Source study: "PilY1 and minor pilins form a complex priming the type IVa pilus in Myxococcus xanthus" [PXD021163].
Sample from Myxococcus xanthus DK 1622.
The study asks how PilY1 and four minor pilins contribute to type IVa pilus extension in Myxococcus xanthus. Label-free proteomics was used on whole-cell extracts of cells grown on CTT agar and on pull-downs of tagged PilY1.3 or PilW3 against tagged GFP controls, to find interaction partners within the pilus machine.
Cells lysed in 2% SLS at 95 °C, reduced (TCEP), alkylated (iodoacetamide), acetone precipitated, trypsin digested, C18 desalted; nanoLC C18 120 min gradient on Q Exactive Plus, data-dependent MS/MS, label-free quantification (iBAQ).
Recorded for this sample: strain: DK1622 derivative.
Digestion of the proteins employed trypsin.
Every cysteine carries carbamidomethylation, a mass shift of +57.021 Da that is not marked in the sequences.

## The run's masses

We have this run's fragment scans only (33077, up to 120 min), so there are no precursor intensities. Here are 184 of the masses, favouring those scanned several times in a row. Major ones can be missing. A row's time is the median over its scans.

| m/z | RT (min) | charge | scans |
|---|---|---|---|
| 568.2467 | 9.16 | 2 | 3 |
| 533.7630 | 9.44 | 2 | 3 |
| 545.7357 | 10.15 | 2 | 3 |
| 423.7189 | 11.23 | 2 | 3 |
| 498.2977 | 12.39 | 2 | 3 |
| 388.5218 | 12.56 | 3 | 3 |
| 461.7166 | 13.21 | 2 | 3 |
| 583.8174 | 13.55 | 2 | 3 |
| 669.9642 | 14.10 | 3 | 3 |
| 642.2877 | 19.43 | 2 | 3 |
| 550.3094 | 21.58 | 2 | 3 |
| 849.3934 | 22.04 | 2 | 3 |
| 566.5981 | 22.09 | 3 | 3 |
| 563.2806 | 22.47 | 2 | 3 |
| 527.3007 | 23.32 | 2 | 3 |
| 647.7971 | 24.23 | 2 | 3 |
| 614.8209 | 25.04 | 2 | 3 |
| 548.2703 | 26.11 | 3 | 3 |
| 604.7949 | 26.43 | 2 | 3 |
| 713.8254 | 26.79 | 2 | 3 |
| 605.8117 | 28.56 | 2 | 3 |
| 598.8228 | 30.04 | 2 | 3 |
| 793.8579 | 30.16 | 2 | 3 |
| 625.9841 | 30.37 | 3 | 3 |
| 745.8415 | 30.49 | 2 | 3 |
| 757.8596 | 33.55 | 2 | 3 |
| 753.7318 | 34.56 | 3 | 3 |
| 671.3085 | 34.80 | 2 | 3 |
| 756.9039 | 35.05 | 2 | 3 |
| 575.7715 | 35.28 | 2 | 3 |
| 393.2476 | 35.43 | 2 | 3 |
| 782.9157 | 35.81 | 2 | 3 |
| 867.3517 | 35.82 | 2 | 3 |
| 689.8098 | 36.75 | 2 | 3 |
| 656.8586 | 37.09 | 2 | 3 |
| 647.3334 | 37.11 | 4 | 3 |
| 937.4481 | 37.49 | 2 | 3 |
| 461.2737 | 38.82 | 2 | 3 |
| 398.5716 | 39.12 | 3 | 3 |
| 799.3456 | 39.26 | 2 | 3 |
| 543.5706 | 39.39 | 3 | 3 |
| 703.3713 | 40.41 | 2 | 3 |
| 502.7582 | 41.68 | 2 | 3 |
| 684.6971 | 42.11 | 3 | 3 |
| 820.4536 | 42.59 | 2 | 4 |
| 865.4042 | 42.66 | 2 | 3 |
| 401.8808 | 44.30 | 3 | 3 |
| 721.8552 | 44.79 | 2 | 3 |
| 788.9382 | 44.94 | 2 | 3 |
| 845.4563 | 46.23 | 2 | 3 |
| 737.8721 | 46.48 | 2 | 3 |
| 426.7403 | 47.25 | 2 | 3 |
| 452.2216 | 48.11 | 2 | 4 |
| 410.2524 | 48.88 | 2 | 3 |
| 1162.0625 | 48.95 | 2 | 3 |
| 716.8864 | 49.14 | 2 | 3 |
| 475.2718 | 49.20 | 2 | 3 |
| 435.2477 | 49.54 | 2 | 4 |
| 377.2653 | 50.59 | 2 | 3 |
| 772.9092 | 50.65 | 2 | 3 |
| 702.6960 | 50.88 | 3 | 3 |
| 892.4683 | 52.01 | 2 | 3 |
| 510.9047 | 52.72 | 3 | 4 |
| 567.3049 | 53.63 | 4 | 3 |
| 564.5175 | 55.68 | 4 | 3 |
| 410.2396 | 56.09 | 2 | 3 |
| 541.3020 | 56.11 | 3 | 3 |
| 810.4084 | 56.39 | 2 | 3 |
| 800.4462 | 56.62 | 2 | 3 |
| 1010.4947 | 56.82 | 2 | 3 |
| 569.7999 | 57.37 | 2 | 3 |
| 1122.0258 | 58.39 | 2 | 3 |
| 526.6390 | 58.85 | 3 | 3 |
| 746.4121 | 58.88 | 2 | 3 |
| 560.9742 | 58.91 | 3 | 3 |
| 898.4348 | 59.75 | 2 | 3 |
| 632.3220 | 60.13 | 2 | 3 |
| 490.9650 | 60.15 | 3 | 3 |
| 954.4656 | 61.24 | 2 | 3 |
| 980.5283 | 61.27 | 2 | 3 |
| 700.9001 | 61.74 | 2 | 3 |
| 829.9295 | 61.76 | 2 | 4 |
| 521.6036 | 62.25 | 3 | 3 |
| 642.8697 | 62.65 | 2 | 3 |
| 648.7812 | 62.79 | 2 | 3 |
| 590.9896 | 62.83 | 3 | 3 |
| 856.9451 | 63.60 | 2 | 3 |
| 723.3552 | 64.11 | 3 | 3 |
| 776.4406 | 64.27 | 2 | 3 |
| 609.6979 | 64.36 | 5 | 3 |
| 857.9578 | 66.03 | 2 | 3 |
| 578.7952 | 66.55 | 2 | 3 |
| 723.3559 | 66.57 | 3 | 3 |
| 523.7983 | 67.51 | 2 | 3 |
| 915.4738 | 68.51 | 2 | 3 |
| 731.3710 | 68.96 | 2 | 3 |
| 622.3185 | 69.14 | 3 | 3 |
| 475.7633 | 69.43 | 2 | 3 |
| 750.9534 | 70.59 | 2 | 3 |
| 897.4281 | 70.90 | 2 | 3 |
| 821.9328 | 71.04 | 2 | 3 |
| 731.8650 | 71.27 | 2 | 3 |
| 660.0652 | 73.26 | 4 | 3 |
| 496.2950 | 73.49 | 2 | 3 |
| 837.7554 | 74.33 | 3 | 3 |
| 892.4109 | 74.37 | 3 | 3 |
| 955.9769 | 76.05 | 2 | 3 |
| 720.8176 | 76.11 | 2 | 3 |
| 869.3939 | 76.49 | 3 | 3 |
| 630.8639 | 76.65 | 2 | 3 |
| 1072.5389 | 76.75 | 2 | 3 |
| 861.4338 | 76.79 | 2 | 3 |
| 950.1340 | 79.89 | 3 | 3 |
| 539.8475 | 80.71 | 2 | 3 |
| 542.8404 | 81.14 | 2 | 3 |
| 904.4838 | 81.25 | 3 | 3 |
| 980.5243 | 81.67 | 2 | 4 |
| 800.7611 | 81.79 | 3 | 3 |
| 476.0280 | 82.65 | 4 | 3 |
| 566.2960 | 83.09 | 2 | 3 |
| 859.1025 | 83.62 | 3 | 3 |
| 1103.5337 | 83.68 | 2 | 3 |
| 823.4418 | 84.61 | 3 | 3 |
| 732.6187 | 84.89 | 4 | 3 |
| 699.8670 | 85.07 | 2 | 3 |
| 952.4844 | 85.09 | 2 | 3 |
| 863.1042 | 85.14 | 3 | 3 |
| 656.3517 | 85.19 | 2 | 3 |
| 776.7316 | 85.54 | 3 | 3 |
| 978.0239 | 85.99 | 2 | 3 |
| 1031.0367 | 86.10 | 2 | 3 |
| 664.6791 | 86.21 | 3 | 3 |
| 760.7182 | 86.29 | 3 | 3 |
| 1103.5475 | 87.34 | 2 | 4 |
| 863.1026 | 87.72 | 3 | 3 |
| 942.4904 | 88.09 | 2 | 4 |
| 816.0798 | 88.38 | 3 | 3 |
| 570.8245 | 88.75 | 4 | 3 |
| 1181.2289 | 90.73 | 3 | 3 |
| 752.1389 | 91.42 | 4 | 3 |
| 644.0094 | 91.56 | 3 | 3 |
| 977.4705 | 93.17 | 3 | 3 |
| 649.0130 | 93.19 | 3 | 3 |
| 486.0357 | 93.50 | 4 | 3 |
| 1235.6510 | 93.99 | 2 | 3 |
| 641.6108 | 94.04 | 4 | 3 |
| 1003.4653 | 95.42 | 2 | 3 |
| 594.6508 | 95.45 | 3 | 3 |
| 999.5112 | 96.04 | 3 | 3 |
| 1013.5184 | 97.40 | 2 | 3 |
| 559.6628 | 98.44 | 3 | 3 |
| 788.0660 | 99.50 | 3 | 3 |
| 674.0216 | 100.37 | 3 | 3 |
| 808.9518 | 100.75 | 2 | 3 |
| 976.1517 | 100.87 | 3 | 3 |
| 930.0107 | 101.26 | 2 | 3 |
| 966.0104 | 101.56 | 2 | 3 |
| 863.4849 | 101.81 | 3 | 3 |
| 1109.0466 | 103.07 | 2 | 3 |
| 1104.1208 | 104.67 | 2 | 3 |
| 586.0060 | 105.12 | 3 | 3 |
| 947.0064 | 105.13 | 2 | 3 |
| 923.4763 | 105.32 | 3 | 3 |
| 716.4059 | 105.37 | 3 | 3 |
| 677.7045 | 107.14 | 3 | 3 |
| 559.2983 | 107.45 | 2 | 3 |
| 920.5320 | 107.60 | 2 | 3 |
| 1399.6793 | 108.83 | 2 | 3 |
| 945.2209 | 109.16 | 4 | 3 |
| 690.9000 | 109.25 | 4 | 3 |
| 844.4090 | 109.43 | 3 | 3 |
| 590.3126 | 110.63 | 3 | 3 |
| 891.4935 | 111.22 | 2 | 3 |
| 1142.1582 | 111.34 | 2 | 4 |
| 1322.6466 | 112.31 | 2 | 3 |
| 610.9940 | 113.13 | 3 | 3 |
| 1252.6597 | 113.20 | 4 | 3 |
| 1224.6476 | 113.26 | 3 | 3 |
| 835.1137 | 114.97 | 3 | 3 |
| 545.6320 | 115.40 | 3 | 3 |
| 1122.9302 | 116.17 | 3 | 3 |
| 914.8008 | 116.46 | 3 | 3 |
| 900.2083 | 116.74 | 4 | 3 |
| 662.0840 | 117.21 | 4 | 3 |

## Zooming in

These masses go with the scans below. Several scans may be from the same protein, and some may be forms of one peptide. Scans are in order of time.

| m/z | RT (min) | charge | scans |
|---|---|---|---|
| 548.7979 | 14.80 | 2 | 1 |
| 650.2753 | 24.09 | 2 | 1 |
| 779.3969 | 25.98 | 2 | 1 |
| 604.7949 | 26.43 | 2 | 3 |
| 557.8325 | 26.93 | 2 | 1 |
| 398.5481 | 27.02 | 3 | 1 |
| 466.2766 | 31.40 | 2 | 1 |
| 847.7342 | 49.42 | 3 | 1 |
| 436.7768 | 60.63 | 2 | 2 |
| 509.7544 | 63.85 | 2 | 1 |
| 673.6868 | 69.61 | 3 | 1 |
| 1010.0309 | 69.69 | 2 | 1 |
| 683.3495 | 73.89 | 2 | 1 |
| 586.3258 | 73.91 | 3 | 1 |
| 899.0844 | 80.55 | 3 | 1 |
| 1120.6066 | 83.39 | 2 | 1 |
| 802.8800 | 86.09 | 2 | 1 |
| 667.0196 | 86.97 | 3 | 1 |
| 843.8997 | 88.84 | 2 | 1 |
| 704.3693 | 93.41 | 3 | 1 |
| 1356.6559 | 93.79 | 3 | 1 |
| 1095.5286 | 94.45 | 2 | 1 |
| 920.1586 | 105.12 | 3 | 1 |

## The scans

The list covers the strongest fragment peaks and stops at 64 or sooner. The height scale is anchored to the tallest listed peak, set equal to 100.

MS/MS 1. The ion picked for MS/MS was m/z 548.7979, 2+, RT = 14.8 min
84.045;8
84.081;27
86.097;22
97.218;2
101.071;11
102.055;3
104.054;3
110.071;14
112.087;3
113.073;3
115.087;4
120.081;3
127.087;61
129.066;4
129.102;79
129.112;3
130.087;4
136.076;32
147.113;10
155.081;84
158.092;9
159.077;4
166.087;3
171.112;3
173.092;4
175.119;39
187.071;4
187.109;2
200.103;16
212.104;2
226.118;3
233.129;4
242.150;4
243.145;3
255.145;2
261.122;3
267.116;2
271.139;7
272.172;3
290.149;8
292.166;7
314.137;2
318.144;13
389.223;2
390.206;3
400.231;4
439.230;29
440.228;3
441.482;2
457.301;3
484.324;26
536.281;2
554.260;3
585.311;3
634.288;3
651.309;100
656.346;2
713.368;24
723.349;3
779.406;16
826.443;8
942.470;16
Top candidate: GAAALGAGQPQR (98%)
Fragment annotation:
84.045 → Imm-Q-NH3
86.097 → Imm-L/I
101.071 → a2
112.087 → Imm-R-NH3
129.066 → b2
129.112 → Imm-R
158.092 → y1-NH3
175.119 → y1
200.103 → b3
243.145 → a4
271.139 → b4
400.231 → y3
585.311 → y5
656.346 → y6
713.368 → y7

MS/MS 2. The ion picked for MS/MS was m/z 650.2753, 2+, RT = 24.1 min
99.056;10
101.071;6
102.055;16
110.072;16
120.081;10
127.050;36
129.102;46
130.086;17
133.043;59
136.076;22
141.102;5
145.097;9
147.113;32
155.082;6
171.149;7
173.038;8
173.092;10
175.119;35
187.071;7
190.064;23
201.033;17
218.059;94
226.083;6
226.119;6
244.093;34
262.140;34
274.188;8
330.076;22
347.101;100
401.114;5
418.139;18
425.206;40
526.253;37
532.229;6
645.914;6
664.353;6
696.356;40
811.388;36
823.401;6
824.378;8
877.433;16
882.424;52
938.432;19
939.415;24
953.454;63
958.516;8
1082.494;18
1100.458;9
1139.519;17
Top candidate: CGEAADGLTYDK (90%)
Fragment annotation:
102.055 → Imm-E
129.102 → y1-H2O
130.086 → y1-NH3
133.043 → a1
136.076 → Imm-Y
147.113 → y1
187.071 → internal GE
190.064 → a2
218.059 → b2
244.093 → internal ADG
262.140 → y2
347.101 → b3
418.139 → b4
425.206 → y3
526.253 → y4
696.356 → y6
811.388 → y7
882.424 → y8
953.454 → y9
1082.494 → y10
1139.519 → y11

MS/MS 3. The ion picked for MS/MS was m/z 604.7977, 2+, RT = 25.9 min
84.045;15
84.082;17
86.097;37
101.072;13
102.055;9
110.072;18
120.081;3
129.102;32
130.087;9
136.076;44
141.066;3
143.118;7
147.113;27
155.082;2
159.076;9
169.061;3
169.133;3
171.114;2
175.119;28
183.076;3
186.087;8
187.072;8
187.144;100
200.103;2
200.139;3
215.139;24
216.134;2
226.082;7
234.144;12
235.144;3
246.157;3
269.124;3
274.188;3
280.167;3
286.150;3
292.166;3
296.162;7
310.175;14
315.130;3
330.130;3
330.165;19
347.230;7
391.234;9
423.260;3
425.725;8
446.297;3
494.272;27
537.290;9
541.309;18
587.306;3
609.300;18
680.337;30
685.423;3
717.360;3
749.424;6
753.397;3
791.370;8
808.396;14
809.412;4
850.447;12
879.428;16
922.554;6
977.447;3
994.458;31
Top candidate: TLDAQADGYVR (99%)
Fragment annotation:
84.045 → Imm-Q-NH3
86.097 → Imm-L/I
101.072 → Imm-Q
136.076 → Imm-Y
159.076 → internal DA-CO
175.119 → y1
187.072 → internal DA
187.144 → a2
200.103 → internal AQ
215.139 → b2
274.188 → y2
315.130 → internal DAQ
330.165 → b3
494.272 → y4
609.300 → y5
680.337 → y6
791.370 → y7-NH3
808.396 → y7
879.428 → y8
994.458 → y9

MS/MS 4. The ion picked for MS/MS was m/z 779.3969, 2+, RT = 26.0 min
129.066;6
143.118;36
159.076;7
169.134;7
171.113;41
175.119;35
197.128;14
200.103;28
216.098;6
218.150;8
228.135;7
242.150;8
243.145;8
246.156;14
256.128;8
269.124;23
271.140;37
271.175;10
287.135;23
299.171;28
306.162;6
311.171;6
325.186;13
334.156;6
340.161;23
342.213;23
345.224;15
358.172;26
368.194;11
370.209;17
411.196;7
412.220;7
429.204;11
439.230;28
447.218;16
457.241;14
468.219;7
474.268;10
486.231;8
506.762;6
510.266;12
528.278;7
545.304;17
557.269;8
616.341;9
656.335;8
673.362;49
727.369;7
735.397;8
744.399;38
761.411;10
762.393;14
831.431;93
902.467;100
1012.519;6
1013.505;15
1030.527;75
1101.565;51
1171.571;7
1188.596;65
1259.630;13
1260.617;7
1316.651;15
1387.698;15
Top candidate: AVAGASAQASAGAAEVAR (90%)
Fragment annotation:
129.066 → internal AG
143.118 → a2
159.076 → internal AS
171.113 → b2
175.119 → y1
200.103 → internal AQ
216.098 → internal GAS
228.135 → internal VAG
242.150 → b3
246.156 → y2
269.124 → internal SAQ-H2O
271.140 → internal AQA
271.175 → a4
287.135 → internal SAQ
299.171 → b4
342.213 → a5
345.224 → y3
358.172 → internal ASAQ
370.209 → b5
439.230 → b6-H2O
457.241 → b6
474.268 → y4
506.762 → y11-H2O++
510.266 → b7-H2O
528.278 → b7
545.304 → y5
616.341 → y6
656.335 → b8
673.362 → y7
727.369 → b9
744.399 → y8
831.431 → y9
902.467 → y10
1012.519 → y11-H2O
1013.505 → b13
1030.527 → y11
1101.565 → y12
1171.571 → y13-NH3
1188.596 → y13
1259.630 → y14
1316.651 → y15
1387.698 → y16

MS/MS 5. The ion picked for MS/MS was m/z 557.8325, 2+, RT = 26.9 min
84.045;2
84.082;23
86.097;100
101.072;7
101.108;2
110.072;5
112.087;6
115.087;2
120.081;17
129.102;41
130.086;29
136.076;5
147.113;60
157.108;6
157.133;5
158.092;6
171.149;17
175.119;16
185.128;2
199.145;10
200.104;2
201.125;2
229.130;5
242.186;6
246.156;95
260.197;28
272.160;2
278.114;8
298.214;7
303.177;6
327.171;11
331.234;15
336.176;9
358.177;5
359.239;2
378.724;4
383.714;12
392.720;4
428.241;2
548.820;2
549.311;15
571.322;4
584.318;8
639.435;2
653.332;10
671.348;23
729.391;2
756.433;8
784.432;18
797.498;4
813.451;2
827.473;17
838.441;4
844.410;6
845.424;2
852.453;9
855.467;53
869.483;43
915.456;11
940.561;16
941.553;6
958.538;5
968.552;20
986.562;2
Top candidate: RAEVQSLALK (99%)
Fragment annotation:
84.045 → Imm-E-H2O
84.082 → Imm-K-NH3
86.097 → Imm-L/I
101.072 → Imm-Q
101.108 → Imm-K
112.087 → Imm-R-NH3
129.102 → y1-H2O
130.086 → y1-NH3
147.113 → y1
157.133 → internal LA-CO
185.128 → internal LA
201.125 → internal SL
242.186 → y2-H2O
260.197 → y2
272.160 → internal SLA
298.214 → internal LAL
327.171 → b6-H2O++
331.234 → y3
336.176 → b6++
383.714 → b7-H2O++
392.720 → b7++
428.241 → b8++
584.318 → b5
653.332 → b6-H2O
671.348 → b6
756.433 → a7
784.432 → b7
827.473 → a8
838.441 → b8-NH3
855.467 → b8
940.561 → a9
968.552 → b9

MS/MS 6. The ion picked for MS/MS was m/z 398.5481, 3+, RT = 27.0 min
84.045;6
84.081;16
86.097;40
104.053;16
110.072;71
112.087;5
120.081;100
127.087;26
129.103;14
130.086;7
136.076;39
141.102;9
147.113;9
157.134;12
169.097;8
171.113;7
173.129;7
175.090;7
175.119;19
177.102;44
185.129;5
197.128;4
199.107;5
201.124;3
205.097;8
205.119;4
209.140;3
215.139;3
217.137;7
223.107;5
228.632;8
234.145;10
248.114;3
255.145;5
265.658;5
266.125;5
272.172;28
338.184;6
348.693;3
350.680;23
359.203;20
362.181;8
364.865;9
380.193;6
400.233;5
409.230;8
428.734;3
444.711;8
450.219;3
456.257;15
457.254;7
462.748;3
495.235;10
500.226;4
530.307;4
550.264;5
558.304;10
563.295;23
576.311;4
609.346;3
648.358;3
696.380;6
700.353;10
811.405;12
Top candidate: TPALDSSLHPR (99%)
Fragment annotation:
86.097 → Imm-L/I
110.072 → Imm-H
112.087 → Imm-R-NH3
171.113 → a2
175.119 → y1
199.107 → b2
205.119 → y3++
255.145 → y2-NH3
272.172 → y2
338.184 → internal SLH
348.693 → y6++
364.865 → y10+++
409.230 → y3
462.748 → y8++
609.346 → y5
696.380 → y6
811.405 → y7

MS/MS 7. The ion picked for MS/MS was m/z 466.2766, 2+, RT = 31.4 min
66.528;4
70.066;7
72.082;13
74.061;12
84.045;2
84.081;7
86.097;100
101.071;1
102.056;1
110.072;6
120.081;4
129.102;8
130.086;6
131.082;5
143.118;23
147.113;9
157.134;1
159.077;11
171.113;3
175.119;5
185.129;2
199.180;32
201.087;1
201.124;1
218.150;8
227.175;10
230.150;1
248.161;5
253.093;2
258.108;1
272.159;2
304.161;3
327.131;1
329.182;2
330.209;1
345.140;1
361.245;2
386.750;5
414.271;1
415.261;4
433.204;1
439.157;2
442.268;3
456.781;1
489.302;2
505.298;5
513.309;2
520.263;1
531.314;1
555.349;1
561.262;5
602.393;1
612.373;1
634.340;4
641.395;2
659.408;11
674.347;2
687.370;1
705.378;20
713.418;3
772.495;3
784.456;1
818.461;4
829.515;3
Top candidate: LLAEGSLTK (99%)
Fragment annotation:
74.061 → Imm-T
84.045 → Imm-E-H2O
84.081 → Imm-K-NH3
86.097 → Imm-L/I
102.056 → Imm-E
129.102 → y1-H2O
130.086 → y1-NH3
147.113 → y1
157.134 → internal LA-CO
185.129 → internal LA
199.180 → a2
201.087 → internal AE
201.124 → internal SL
227.175 → b2
230.150 → y2-H2O
248.161 → y2
258.108 → internal AEG
345.140 → internal AEGS
361.245 → y3
505.298 → y5
634.340 → y6
687.370 → y7-H2O
705.378 → y7
818.461 → y8

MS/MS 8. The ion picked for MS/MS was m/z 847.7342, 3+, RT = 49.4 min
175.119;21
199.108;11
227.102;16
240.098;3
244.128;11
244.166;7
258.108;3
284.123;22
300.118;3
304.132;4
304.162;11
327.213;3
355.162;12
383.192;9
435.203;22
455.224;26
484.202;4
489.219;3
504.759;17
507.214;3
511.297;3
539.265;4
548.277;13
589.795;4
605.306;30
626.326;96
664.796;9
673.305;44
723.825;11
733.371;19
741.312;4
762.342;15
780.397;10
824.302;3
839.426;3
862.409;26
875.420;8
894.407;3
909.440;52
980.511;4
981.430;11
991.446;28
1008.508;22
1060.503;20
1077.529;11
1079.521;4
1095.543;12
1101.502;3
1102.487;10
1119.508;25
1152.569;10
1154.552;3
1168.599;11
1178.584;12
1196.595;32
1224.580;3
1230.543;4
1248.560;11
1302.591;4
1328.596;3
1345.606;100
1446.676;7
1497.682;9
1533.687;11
Top candidate: GRLPSDPGEVSTPEQEEQGLMER (99%)
Fragment annotation:
175.119 → y1
199.108 → internal TP
227.102 → internal PE
240.098 → internal EQ-H2O
258.108 → internal EQ
284.123 → internal PGE
300.118 → internal PSD
304.162 → y2
327.213 → b3
355.162 → internal PEQ
383.192 → internal PGEV
435.203 → y3
455.224 → b9++
484.202 → internal PEQE
504.759 → b10++
511.297 → b5
539.265 → b11-H2O++
589.795 → b12-H2O++
605.306 → y5
626.326 → b6
664.796 → y11-NH3++
673.305 → y11++
723.825 → y12++
733.371 → y6
780.397 → b8
862.409 → y7
909.440 → b9
980.511 → a10
991.446 → y8
1008.508 → b10
1077.529 → b11-H2O
1095.543 → b11
1101.502 → y9-H2O
1102.487 → y9-NH3
1119.508 → y9
1168.599 → a12
1178.584 → b12-H2O
1196.595 → b12
1230.543 → y10-H2O
1248.560 → y10
1345.606 → y11
1533.687 → y13

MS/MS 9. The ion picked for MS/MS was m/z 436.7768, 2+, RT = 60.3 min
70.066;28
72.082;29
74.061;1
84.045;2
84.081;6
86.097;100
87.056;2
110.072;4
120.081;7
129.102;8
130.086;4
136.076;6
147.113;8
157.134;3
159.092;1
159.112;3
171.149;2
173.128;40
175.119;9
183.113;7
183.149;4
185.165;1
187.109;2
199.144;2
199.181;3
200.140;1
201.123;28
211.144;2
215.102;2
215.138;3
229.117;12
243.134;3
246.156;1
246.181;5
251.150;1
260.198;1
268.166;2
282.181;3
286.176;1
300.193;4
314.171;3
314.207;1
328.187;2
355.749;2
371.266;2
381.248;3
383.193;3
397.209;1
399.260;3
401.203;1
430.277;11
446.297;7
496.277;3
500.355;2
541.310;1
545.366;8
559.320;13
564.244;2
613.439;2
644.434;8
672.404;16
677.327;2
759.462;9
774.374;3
Top candidate: LDVVSLVK (99%)
Fragment annotation:
72.082 → Imm-V
84.081 → Imm-K-NH3
86.097 → Imm-L/I
129.102 → y1-H2O
130.086 → y1-NH3
147.113 → y1
159.112 → internal VS-CO
171.149 → internal VV-CO
187.109 → internal VS
199.144 → internal VV
201.123 → a2
215.102 → internal DV
215.138 → y4-NH3++
229.117 → b2
246.181 → y2
268.166 → internal VVS-H2O
286.176 → internal VVS
300.193 → a3
314.171 → internal DVV
314.207 → y6-NH3++
328.187 → b3
399.260 → internal VVSL
401.203 → internal DVVS
446.297 → y4
496.277 → b5-H2O
545.366 → y5
644.434 → y6
759.462 → y7

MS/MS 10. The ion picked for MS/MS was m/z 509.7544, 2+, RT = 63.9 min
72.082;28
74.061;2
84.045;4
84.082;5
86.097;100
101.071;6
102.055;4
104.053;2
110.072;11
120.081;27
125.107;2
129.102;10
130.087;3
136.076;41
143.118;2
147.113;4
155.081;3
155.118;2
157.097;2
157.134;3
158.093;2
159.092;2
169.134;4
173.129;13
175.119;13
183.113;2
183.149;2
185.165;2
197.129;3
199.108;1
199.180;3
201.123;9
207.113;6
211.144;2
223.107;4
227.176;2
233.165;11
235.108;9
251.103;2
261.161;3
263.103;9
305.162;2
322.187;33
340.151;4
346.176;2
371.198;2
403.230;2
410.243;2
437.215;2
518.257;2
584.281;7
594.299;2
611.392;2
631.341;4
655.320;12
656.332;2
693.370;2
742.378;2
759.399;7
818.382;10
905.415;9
Top candidate: LSYAFDFR (99%)
Fragment annotation:
86.097 → Imm-L/I
120.081 → Imm-F
136.076 → Imm-Y
158.093 → y1-NH3
173.129 → a2
175.119 → y1
183.113 → b2-H2O
201.123 → b2
207.113 → internal YA-CO
223.107 → internal SY-CO
235.108 → internal YA
251.103 → internal SY
263.103 → internal FD
305.162 → y2-NH3
322.187 → y2
346.176 → b3-H2O
437.215 → y3
584.281 → y4
655.320 → y5
818.382 → y6
905.415 → y7

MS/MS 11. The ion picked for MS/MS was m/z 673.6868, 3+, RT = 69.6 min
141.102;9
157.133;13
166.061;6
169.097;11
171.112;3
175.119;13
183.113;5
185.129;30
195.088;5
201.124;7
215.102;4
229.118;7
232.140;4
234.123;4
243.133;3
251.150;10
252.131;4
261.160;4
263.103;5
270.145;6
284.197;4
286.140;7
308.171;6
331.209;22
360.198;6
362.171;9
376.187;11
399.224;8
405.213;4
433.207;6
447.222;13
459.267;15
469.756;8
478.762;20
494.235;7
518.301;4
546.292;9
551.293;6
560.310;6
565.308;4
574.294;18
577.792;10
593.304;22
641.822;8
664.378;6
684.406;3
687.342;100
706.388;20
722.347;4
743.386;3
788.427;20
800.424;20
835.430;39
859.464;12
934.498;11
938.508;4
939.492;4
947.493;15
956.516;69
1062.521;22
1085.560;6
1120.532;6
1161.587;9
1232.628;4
Top candidate: GHLADVLEVEPATLDVQGR (99%)
Fragment annotation:
141.102 → internal PA-CO
169.097 → internal PA
175.119 → y1
195.088 → b2
201.124 → internal EV-CO
215.102 → internal DV
229.118 → internal EV
232.140 → y2
243.133 → internal LE
251.150 → internal HL
270.145 → internal PAT
286.140 → internal ADV
308.171 → b3
360.198 → y3
459.267 → y4
469.756 → y9-H2O++
478.762 → y9++
494.235 → b5
565.308 → a6
574.294 → y5
593.304 → b6
706.388 → b7
788.427 → y7
835.430 → b8
859.464 → y8
934.498 → b9
938.508 → y9-H2O
939.492 → y9-NH3
956.516 → y9
1085.560 → y10
Another precursor seems to contribute: IAVDFLPSGDGVR/2 at m/z 673.36, with b2 185.129, b3 284.197, y3 331.209, b4 399.224, b5 546.292, y7 687.342, y8 800.424, y9 947.493, y10 1062.521, y11 1161.587, y12 1232.628

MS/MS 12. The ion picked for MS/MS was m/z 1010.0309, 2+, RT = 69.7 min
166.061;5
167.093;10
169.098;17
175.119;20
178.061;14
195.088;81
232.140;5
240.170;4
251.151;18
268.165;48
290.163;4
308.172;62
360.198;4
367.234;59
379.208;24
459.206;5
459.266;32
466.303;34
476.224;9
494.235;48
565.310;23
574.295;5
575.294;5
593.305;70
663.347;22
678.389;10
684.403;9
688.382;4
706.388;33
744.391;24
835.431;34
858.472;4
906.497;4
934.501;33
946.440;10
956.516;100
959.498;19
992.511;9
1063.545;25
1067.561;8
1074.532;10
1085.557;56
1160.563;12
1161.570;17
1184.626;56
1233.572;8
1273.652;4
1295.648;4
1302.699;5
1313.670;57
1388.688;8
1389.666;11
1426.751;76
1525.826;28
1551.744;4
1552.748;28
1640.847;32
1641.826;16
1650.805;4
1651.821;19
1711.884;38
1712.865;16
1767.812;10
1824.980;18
Same neutral mass as scan 11, in a different charge state and at about the same time. Recurring here: that scan's b9, y1, y2, y3, y4, y5, y9 and y10.
Top candidate: GHLADVLEVEPATLDVQGR (99%)
Fragment annotation:
167.093 → a2
169.098 → internal PA
175.119 → y1
195.088 → b2
232.140 → y2
251.151 → internal HL
290.163 → b3-H2O
308.172 → b3
360.198 → y3
379.208 → b4
459.266 → y4
476.224 → b5-H2O
494.235 → b5
565.310 → a6
574.295 → y5
575.294 → b6-H2O
593.305 → b6
678.389 → a7
688.382 → b7-H2O
706.388 → b7
835.431 → b8
934.501 → b9
956.516 → y9
1063.545 → b10
1085.557 → y10
1184.626 → y11
1295.648 → y12-H2O
1313.670 → y12
1426.751 → y13
1525.826 → y14
1640.847 → y15
1711.884 → y16
1824.980 → y17

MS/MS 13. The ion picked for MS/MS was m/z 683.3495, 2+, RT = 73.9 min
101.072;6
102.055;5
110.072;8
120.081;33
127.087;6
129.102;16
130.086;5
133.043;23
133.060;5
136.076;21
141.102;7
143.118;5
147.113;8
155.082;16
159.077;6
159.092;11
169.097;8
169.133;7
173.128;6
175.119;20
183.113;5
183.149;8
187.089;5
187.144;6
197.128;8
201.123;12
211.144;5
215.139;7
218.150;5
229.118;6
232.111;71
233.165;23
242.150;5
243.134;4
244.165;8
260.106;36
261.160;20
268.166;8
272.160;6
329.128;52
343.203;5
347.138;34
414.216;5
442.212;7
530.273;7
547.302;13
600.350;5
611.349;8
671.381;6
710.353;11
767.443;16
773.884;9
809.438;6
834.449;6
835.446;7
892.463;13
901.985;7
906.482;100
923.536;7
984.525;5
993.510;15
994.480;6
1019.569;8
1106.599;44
Top candidate: CVSLPVYPFQR (90%)
Fragment annotation:
101.072 → Imm-Q
120.081 → Imm-F
133.043 → a1
136.076 → Imm-Y
169.133 → internal PV-CO
173.128 → internal SL-CO
175.119 → y1
183.113 → internal SL-H2O
183.149 → internal LP-CO
197.128 → internal PV
201.123 → internal SL
211.144 → internal LP
232.111 → a2
260.106 → b2
329.128 → b3-H2O
347.138 → b3
442.212 → b4-H2O
530.273 → y4-NH3
547.302 → y4
809.438 → y6
906.482 → y7
1019.569 → y8
1106.599 → y9

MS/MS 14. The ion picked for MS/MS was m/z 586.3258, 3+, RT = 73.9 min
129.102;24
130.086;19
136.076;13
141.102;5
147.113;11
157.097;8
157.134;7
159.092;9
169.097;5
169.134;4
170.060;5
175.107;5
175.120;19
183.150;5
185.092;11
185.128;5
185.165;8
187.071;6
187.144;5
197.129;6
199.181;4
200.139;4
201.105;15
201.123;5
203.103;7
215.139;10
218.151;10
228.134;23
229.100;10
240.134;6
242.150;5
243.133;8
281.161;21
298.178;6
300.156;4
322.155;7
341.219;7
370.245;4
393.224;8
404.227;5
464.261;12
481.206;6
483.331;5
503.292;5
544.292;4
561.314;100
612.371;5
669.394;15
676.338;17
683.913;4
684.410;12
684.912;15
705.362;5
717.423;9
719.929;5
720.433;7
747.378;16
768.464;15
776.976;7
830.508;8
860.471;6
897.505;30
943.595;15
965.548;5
Top candidate: KAGLIEGVELADPAAFR (99%)
Fragment annotation:
129.102 → internal GV-CO
141.102 → internal PA-CO
157.097 → internal GV
157.134 → internal LA-CO
169.097 → internal PA
175.120 → y1
185.128 → internal LA
187.071 → internal EG
200.139 → b2
215.139 → internal IE-CO
240.134 → b3-NH3
242.150 → internal AGL
243.133 → internal IE
281.161 → y5++
298.178 → b6-NH3++
300.156 → internal IEG
370.245 → b4
393.224 → y3
464.261 → y4
483.331 → b5
544.292 → y5-NH3
561.314 → y5
612.371 → b6
669.394 → b7
676.338 → y6
747.378 → y7
768.464 → b8
860.471 → y8
897.505 → b9
Another precursor seems to contribute: VQLLTLVGATR/2 at m/z 585.86, with b2 228.134, b3 341.219, y4 404.227, y5 503.292, y7 717.423, y8 830.508, y9 943.595

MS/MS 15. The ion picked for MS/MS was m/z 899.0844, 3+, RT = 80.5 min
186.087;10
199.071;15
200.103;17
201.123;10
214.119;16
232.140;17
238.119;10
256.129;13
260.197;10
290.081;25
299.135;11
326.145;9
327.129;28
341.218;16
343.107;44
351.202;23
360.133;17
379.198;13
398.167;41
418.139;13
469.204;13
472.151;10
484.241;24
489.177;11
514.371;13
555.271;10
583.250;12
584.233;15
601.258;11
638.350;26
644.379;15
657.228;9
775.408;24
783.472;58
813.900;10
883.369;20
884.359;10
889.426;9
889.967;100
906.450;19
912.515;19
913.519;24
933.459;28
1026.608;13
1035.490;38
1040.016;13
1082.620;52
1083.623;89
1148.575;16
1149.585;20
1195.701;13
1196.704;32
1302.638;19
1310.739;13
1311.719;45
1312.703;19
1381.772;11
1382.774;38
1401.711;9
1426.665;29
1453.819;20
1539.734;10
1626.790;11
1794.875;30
Top candidate: QACEQGGVAPASIDYIEMHGSSFLK (99%)
Fragment annotation:
200.103 → b2
214.119 → internal GGV
238.119 → internal PAS-H2O
256.129 → internal PAS
260.197 → y2
343.107 → b3-NH3
360.133 → b3
418.139 → internal CEQ
472.151 → b4-NH3
484.241 → internal PASID
489.177 → b4
638.350 → y6
657.228 → b6-NH3
775.408 → y7
813.900 → y14++
883.369 → b9-H2O
884.359 → b9-NH3
889.426 → y8-NH3
906.450 → y8
933.459 → y17++
1035.490 → y9
1040.016 → y20++
1148.575 → y10
1149.585 → y10 iso1
1426.665 → y12
1626.790 → y14
1794.875 → y16
Another precursor seems to contribute: QGSAAADIGLEPGDIILR/2 at m/z 898.48, with b2 186.087, y4 514.371, b7 601.258, y7 783.472, y8 912.515, y10 1082.620, y11 1195.701, y12 1310.739, y13 1381.772

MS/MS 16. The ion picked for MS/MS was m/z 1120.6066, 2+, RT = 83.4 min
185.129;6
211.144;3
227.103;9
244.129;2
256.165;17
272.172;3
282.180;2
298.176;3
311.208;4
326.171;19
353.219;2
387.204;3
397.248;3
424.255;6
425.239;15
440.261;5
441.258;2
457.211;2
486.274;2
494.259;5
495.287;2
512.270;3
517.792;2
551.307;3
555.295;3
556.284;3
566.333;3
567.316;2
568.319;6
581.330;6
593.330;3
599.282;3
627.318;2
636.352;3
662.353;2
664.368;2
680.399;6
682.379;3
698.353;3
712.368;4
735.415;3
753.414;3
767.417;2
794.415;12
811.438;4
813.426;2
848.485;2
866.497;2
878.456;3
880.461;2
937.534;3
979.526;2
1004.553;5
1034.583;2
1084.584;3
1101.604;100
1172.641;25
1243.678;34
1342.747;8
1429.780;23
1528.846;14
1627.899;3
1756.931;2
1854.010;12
Top candidate: LAAMPEVVSVAAPPLPEQPAPR (99%)
Fragment annotation:
185.129 → b2
211.144 → internal PL
227.103 → internal PE
256.165 → b3
272.172 → y2
326.171 → internal PEV
387.204 → b4
425.239 → internal PEVV
440.261 → y4
457.211 → internal MPEV
512.270 → internal PEVVS
568.319 → y5
662.353 → internal PPLPEQ
712.368 → b7
794.415 → y7
811.438 → b8
880.461 → b9-H2O
979.526 → b10-H2O
1004.553 → y9
1084.584 → y10-NH3
1101.604 → y10
1172.641 → y11
1243.678 → y12
1342.747 → y13
1429.780 → y14
1528.846 → y15
1854.010 → y18

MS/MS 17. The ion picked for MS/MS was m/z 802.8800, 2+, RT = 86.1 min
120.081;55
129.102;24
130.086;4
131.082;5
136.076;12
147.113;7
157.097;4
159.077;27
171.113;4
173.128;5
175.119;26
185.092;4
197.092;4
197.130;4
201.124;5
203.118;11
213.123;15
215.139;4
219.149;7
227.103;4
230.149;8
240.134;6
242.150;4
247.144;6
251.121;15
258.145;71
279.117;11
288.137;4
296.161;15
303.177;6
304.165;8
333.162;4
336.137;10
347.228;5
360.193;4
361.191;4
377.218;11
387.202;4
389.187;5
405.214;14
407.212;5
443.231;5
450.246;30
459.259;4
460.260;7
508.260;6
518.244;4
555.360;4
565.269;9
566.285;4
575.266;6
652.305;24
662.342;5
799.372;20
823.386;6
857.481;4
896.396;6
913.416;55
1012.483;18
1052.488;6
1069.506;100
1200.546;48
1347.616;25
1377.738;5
Top candidate: TGVFMGVNFSDFQR (99%)
Fragment annotation:
120.081 → Imm-F
129.102 → internal GV-CO
131.082 → a2
157.097 → internal GV
159.077 → b2
175.119 → y1
219.149 → internal VF-CO
230.149 → a3
240.134 → b3-H2O
247.144 → internal VF
251.121 → internal FM-CO
258.145 → b3
279.117 → internal FM
288.137 → internal MGV
303.177 → y2
304.165 → internal GVF
336.137 → internal FMG
377.218 → a4
387.202 → b4-H2O
405.214 → b4
450.246 → y3
518.244 → b5-H2O
565.269 → y4
575.266 → b6-H2O
652.305 → y5
799.372 → y6
896.396 → y7-NH3
913.416 → y7
1012.483 → y8
1052.488 → y9-NH3
1069.506 → y9
1200.546 → y10
1347.616 → y11

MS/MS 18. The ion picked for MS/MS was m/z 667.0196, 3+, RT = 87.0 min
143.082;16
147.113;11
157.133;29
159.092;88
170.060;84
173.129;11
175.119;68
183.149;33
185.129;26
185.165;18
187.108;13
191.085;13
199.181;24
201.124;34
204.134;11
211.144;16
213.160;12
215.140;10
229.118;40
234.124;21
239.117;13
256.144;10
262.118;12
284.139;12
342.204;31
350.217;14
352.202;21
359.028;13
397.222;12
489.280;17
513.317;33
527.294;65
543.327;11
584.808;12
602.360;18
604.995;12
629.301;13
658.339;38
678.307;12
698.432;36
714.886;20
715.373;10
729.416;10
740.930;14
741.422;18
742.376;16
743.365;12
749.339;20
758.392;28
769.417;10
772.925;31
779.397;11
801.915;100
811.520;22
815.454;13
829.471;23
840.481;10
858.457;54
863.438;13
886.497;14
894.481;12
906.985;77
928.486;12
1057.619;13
Top candidate: WPLSSLFDAAPDRPGTIR (99%)
Fragment annotation:
143.082 → internal AA
159.092 → Imm-W
173.129 → internal LS-CO
175.119 → y1
183.149 → internal PL-CO
201.124 → internal LS
211.144 → internal PL
215.140 → internal TI
256.144 → a2
284.139 → b2
350.217 → y6++
397.222 → b3
527.294 → y10++
543.327 → y5
584.808 → y11++
604.995 → y17+++
658.339 → y12++
714.886 → y13++
758.392 → y14++
801.915 → y15++
858.457 → y16++
894.481 → y8-NH3
906.985 → y17++
Another precursor seems to contribute: LDIISSDVVM(+15.99)VLGKPQIR/3 at m/z 667.05, with b2 229.118, b3 342.204, y4 513.317, y6 698.432, y7 811.520, y9 1057.619

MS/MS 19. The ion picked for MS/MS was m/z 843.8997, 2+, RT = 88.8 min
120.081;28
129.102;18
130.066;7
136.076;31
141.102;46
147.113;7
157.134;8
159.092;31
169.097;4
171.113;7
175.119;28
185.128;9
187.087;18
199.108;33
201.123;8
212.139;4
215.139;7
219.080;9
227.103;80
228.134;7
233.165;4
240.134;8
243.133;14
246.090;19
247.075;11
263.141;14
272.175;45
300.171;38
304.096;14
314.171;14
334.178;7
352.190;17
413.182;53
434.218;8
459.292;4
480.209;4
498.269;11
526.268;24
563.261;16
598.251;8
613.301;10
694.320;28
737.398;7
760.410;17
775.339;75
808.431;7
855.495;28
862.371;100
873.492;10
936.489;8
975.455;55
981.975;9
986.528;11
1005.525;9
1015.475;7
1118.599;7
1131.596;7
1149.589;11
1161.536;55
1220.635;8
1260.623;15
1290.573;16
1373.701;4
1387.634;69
Top candidate: LWPEWLSPDEVCR (99%)
Fragment annotation:
159.092 → Imm-W
175.119 → y1
199.108 → internal PE-CO
201.123 → internal LS
227.103 → internal PE
272.175 → a2
300.171 → b2
413.182 → internal WPE
434.218 → y3
498.269 → a4
526.268 → b4
563.261 → y4
613.301 → internal PEWLS
694.320 → y11++
775.339 → y6
862.371 → y7
975.455 → y8
1161.536 → y9
1290.573 → y10
1387.634 → y11

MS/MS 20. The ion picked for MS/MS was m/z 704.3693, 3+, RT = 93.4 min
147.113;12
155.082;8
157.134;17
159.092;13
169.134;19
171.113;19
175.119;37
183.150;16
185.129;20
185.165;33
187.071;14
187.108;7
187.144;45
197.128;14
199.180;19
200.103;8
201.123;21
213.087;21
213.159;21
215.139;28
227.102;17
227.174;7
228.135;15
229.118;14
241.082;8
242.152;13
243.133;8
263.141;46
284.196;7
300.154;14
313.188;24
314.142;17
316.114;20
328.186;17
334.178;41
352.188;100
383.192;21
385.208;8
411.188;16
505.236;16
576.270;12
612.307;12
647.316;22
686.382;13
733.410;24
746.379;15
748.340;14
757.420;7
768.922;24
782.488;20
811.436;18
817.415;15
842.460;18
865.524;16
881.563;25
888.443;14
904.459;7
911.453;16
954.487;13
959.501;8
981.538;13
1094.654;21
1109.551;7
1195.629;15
Top candidate: DARPDAATLLQAAAVAAGDASR (90%)
Fragment annotation:
175.119 → y1
187.071 → b2
505.236 → y5
576.270 → y6
647.316 → y7
746.379 → y8
817.415 → y9
888.443 → y10
911.453 → b9
954.487 → y20-NH3++
959.501 → y11

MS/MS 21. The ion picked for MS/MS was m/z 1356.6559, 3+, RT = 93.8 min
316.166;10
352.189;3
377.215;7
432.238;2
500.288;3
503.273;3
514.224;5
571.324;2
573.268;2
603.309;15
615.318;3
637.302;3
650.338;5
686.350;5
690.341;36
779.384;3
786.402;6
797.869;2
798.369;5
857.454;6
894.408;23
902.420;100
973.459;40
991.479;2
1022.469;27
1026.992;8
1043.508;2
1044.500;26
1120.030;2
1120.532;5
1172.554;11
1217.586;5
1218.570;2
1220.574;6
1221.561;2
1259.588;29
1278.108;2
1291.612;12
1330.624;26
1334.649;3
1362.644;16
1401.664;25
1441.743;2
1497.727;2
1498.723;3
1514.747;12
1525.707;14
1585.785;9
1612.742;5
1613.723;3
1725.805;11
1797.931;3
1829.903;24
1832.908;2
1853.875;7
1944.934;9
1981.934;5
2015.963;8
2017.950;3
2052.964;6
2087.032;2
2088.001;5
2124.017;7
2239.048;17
Top candidate: RGAFAFEDQPTAAYSLQQAADPFALAASQAAPDSPETTR (99%)
Fragment annotation:
316.166 → internal PFA
377.215 → y3
432.238 → b4
500.288 → internal PFALA
503.273 → b5
571.324 → internal PFALAA
603.309 → y5
637.302 → b12-H2O++
650.338 → b6
690.341 → y6
779.384 → b7
797.869 → b15-H2O++
798.369 → b15-NH3++
894.408 → b8
902.420 → y8
973.459 → y9
991.479 → b18++
1022.469 → b9
1026.992 → b19++
1044.500 → y10
1120.030 → b21++
1120.532 → b21++ iso1
1172.554 → y11
1220.574 → b11
1259.588 → y12
1291.612 → b12
1330.624 → y13
1334.649 → a13
1362.644 → b13
1401.664 → y14
1497.727 → y15-NH3
1498.723 → y15-NH3 iso1
1514.747 → y15
1525.707 → b14
1585.785 → y16
1612.742 → b15
1725.805 → b16
1829.903 → y18
1853.875 → b17
1944.934 → y19
1981.934 → b18
2015.963 → y20
2052.964 → b19
2124.017 → b20
2239.048 → b21

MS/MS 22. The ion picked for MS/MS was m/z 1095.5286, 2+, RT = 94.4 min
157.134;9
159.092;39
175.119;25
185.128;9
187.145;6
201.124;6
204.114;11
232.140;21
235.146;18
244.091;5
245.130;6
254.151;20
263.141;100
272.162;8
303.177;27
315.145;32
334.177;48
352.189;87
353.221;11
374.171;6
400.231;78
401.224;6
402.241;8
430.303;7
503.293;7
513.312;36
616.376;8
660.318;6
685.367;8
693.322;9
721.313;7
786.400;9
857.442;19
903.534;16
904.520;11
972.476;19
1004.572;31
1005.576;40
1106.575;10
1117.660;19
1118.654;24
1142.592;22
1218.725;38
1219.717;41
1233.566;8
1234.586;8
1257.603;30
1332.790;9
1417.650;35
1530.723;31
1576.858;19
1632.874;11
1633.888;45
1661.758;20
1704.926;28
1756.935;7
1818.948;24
Top candidate: TLWQMLCDGIDATGDIPAGR (90%)
Fragment annotation:
159.092 → Imm-W
175.119 → y1
187.145 → a2
232.140 → y2
303.177 → y3
400.231 → y4
401.224 → b3
513.312 → y5
660.318 → b5
685.367 → y7
786.400 → y8
857.442 → y9
972.476 → y10
1142.592 → y12
1257.603 → y13
1417.650 → y14
1530.723 → y15
1661.758 → y16

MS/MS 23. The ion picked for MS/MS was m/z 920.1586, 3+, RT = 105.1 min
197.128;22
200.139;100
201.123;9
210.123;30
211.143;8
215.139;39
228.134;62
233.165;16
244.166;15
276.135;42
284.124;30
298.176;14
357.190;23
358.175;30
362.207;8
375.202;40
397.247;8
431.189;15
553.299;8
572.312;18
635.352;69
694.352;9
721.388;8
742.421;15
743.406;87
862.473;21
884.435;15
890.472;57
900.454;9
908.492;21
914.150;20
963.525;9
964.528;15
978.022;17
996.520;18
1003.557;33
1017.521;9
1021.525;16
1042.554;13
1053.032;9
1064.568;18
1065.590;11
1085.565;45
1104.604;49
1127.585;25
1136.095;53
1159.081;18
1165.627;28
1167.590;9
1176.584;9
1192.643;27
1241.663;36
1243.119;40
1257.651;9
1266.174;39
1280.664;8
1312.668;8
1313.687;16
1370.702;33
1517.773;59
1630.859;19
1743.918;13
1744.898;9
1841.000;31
Top candidate: QVFLTSQNPLLFEHTLFPSAEALR (99%)
Fragment annotation:
197.128 → internal LT-H2O
200.139 → a2
210.123 → b2-H2O
211.143 → internal PL
215.139 → internal LT
228.134 → b2
357.190 → b3-H2O
358.175 → b3-NH3
362.207 → internal FLT
375.202 → b3
431.189 → internal TSQN
572.312 → b5-NH3
743.406 → y7
890.472 → y8
900.454 → b8-H2O
914.150 → precursor-H2O+++
978.022 → y17++
1003.557 → y9
1085.565 → y19++
1104.604 → y10
1127.585 → b20-NH3++
1136.095 → b20++
1192.643 → y21++
1241.663 → y11
1257.651 → y22-NH3++
1266.174 → y22++
1370.702 → y12
1630.859 → y14
1841.000 → y16

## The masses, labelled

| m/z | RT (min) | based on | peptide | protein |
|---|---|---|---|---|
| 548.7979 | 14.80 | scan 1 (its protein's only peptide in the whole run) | GAAALGAGQPQR | Tetratricopeptide repeat protein (Q1D4E0) (rests on one peptide) |
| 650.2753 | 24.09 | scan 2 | CGEAADGLTYDK | Cell division protein FtsK (Q1D1Y3) |
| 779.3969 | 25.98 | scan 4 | AVAGASAQASAGAAEVAR | Cell division protein FtsK (Q1D1Y3) |
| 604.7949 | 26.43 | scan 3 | TLDAQADGYVR | Polyketide synthase type I (Q1D4E7) |
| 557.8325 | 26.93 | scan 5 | RAEVQSLALK | Cell division protein FtsK (Q1D1Y3) |
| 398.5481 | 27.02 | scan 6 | TPALDSSLHPR | Uncharacterized protein (Q1CZ44) |
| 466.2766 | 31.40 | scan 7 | LLAEGSLTK | Cell division protein FtsK (Q1D1Y3) |
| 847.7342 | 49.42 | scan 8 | GRLPSDPGEVSTPEQEEQGLMER | Polyketide synthase type I (Q1D4E7) |
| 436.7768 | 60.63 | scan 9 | LDVVSLVK | Cell division protein FtsK (Q1D1Y3) |
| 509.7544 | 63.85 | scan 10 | LSYAFDFR | Polyketide synthase type I (Q1D4E7) |
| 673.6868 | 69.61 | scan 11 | GHLADVLEVEPATLDVQGR | Polyketide synthase type I (Q1D4E7) |
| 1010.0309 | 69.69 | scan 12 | GHLADVLEVEPATLDVQGR | Polyketide synthase type I (Q1D4E7) |
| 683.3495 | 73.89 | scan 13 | CVSLPVYPFQR | Polyketide synthase type I (Q1D4E7) |
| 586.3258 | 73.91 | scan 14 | KAGLIEGVELADPAAFR | Polyketide synthase type I (Q1D4E7) |
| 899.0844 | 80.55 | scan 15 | QACEQGGVAPASIDYIEMHGSSFLK | Polyketide synthase type I (Q1D4E7) |
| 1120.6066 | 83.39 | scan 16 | LAAMPEVVSVAAPPLPEQPAPR | Cell division protein FtsK (Q1D1Y3) |
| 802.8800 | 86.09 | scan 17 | TGVFMGVNFSDFQR | Polyketide synthase type I (Q1D4E7) |
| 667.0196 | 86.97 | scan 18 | WPLSSLFDAAPDRPGTIR | Polyketide synthase type I (Q1D4E7) |
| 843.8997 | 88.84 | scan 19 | LWPEWLSPDEVCR | Polyketide synthase type I (Q1D4E7) |
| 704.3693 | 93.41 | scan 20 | DARPDAATLLQAAAVAAGDASR | Polyketide synthase type I (Q1D4E7) |
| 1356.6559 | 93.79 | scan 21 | RGAFAFEDQPTAAYSLQQAADPFALAASQAAPDSPETTR | Cell division protein FtsK (Q1D1Y3) |
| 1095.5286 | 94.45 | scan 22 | TLWQMLCDGIDATGDIPAGR | Polyketide synthase type I (Q1D4E7) |
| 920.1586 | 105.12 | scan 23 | QVFLTSQNPLLFEHTLFPSAEALR | Uncharacterized protein (Q1CZ44) |

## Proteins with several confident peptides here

- Scans 2, 4, 5, 7, 9, 16 and 21: 7 peptides of Cell division protein FtsK (MXAN_5187, Q1D1Y3). These scans cover residues 78-95, 101-132, 201-208, 280-288, 585-623 and 690-701 of its 742 residues.
- Scans 3, 8, 10, 11, 12, 13, 14, 15, 17, 18, 19, 20 and 22: 12 peptides of Polyketide synthase type I (MXAN_4301, Q1D4E7). These scans cover residues 48-85, 88-104, 143-156, 182-189, 252-262, 315-339, 576-586, 589-601, 605-626, 642-660 and 714-736 of its 761 residues.
- Scans 6 and 23: 2 peptides of Uncharacterized protein (MXAN_6198, Q1CZ44). These scans cover residues 144-154 and 397-420 of its 471 residues.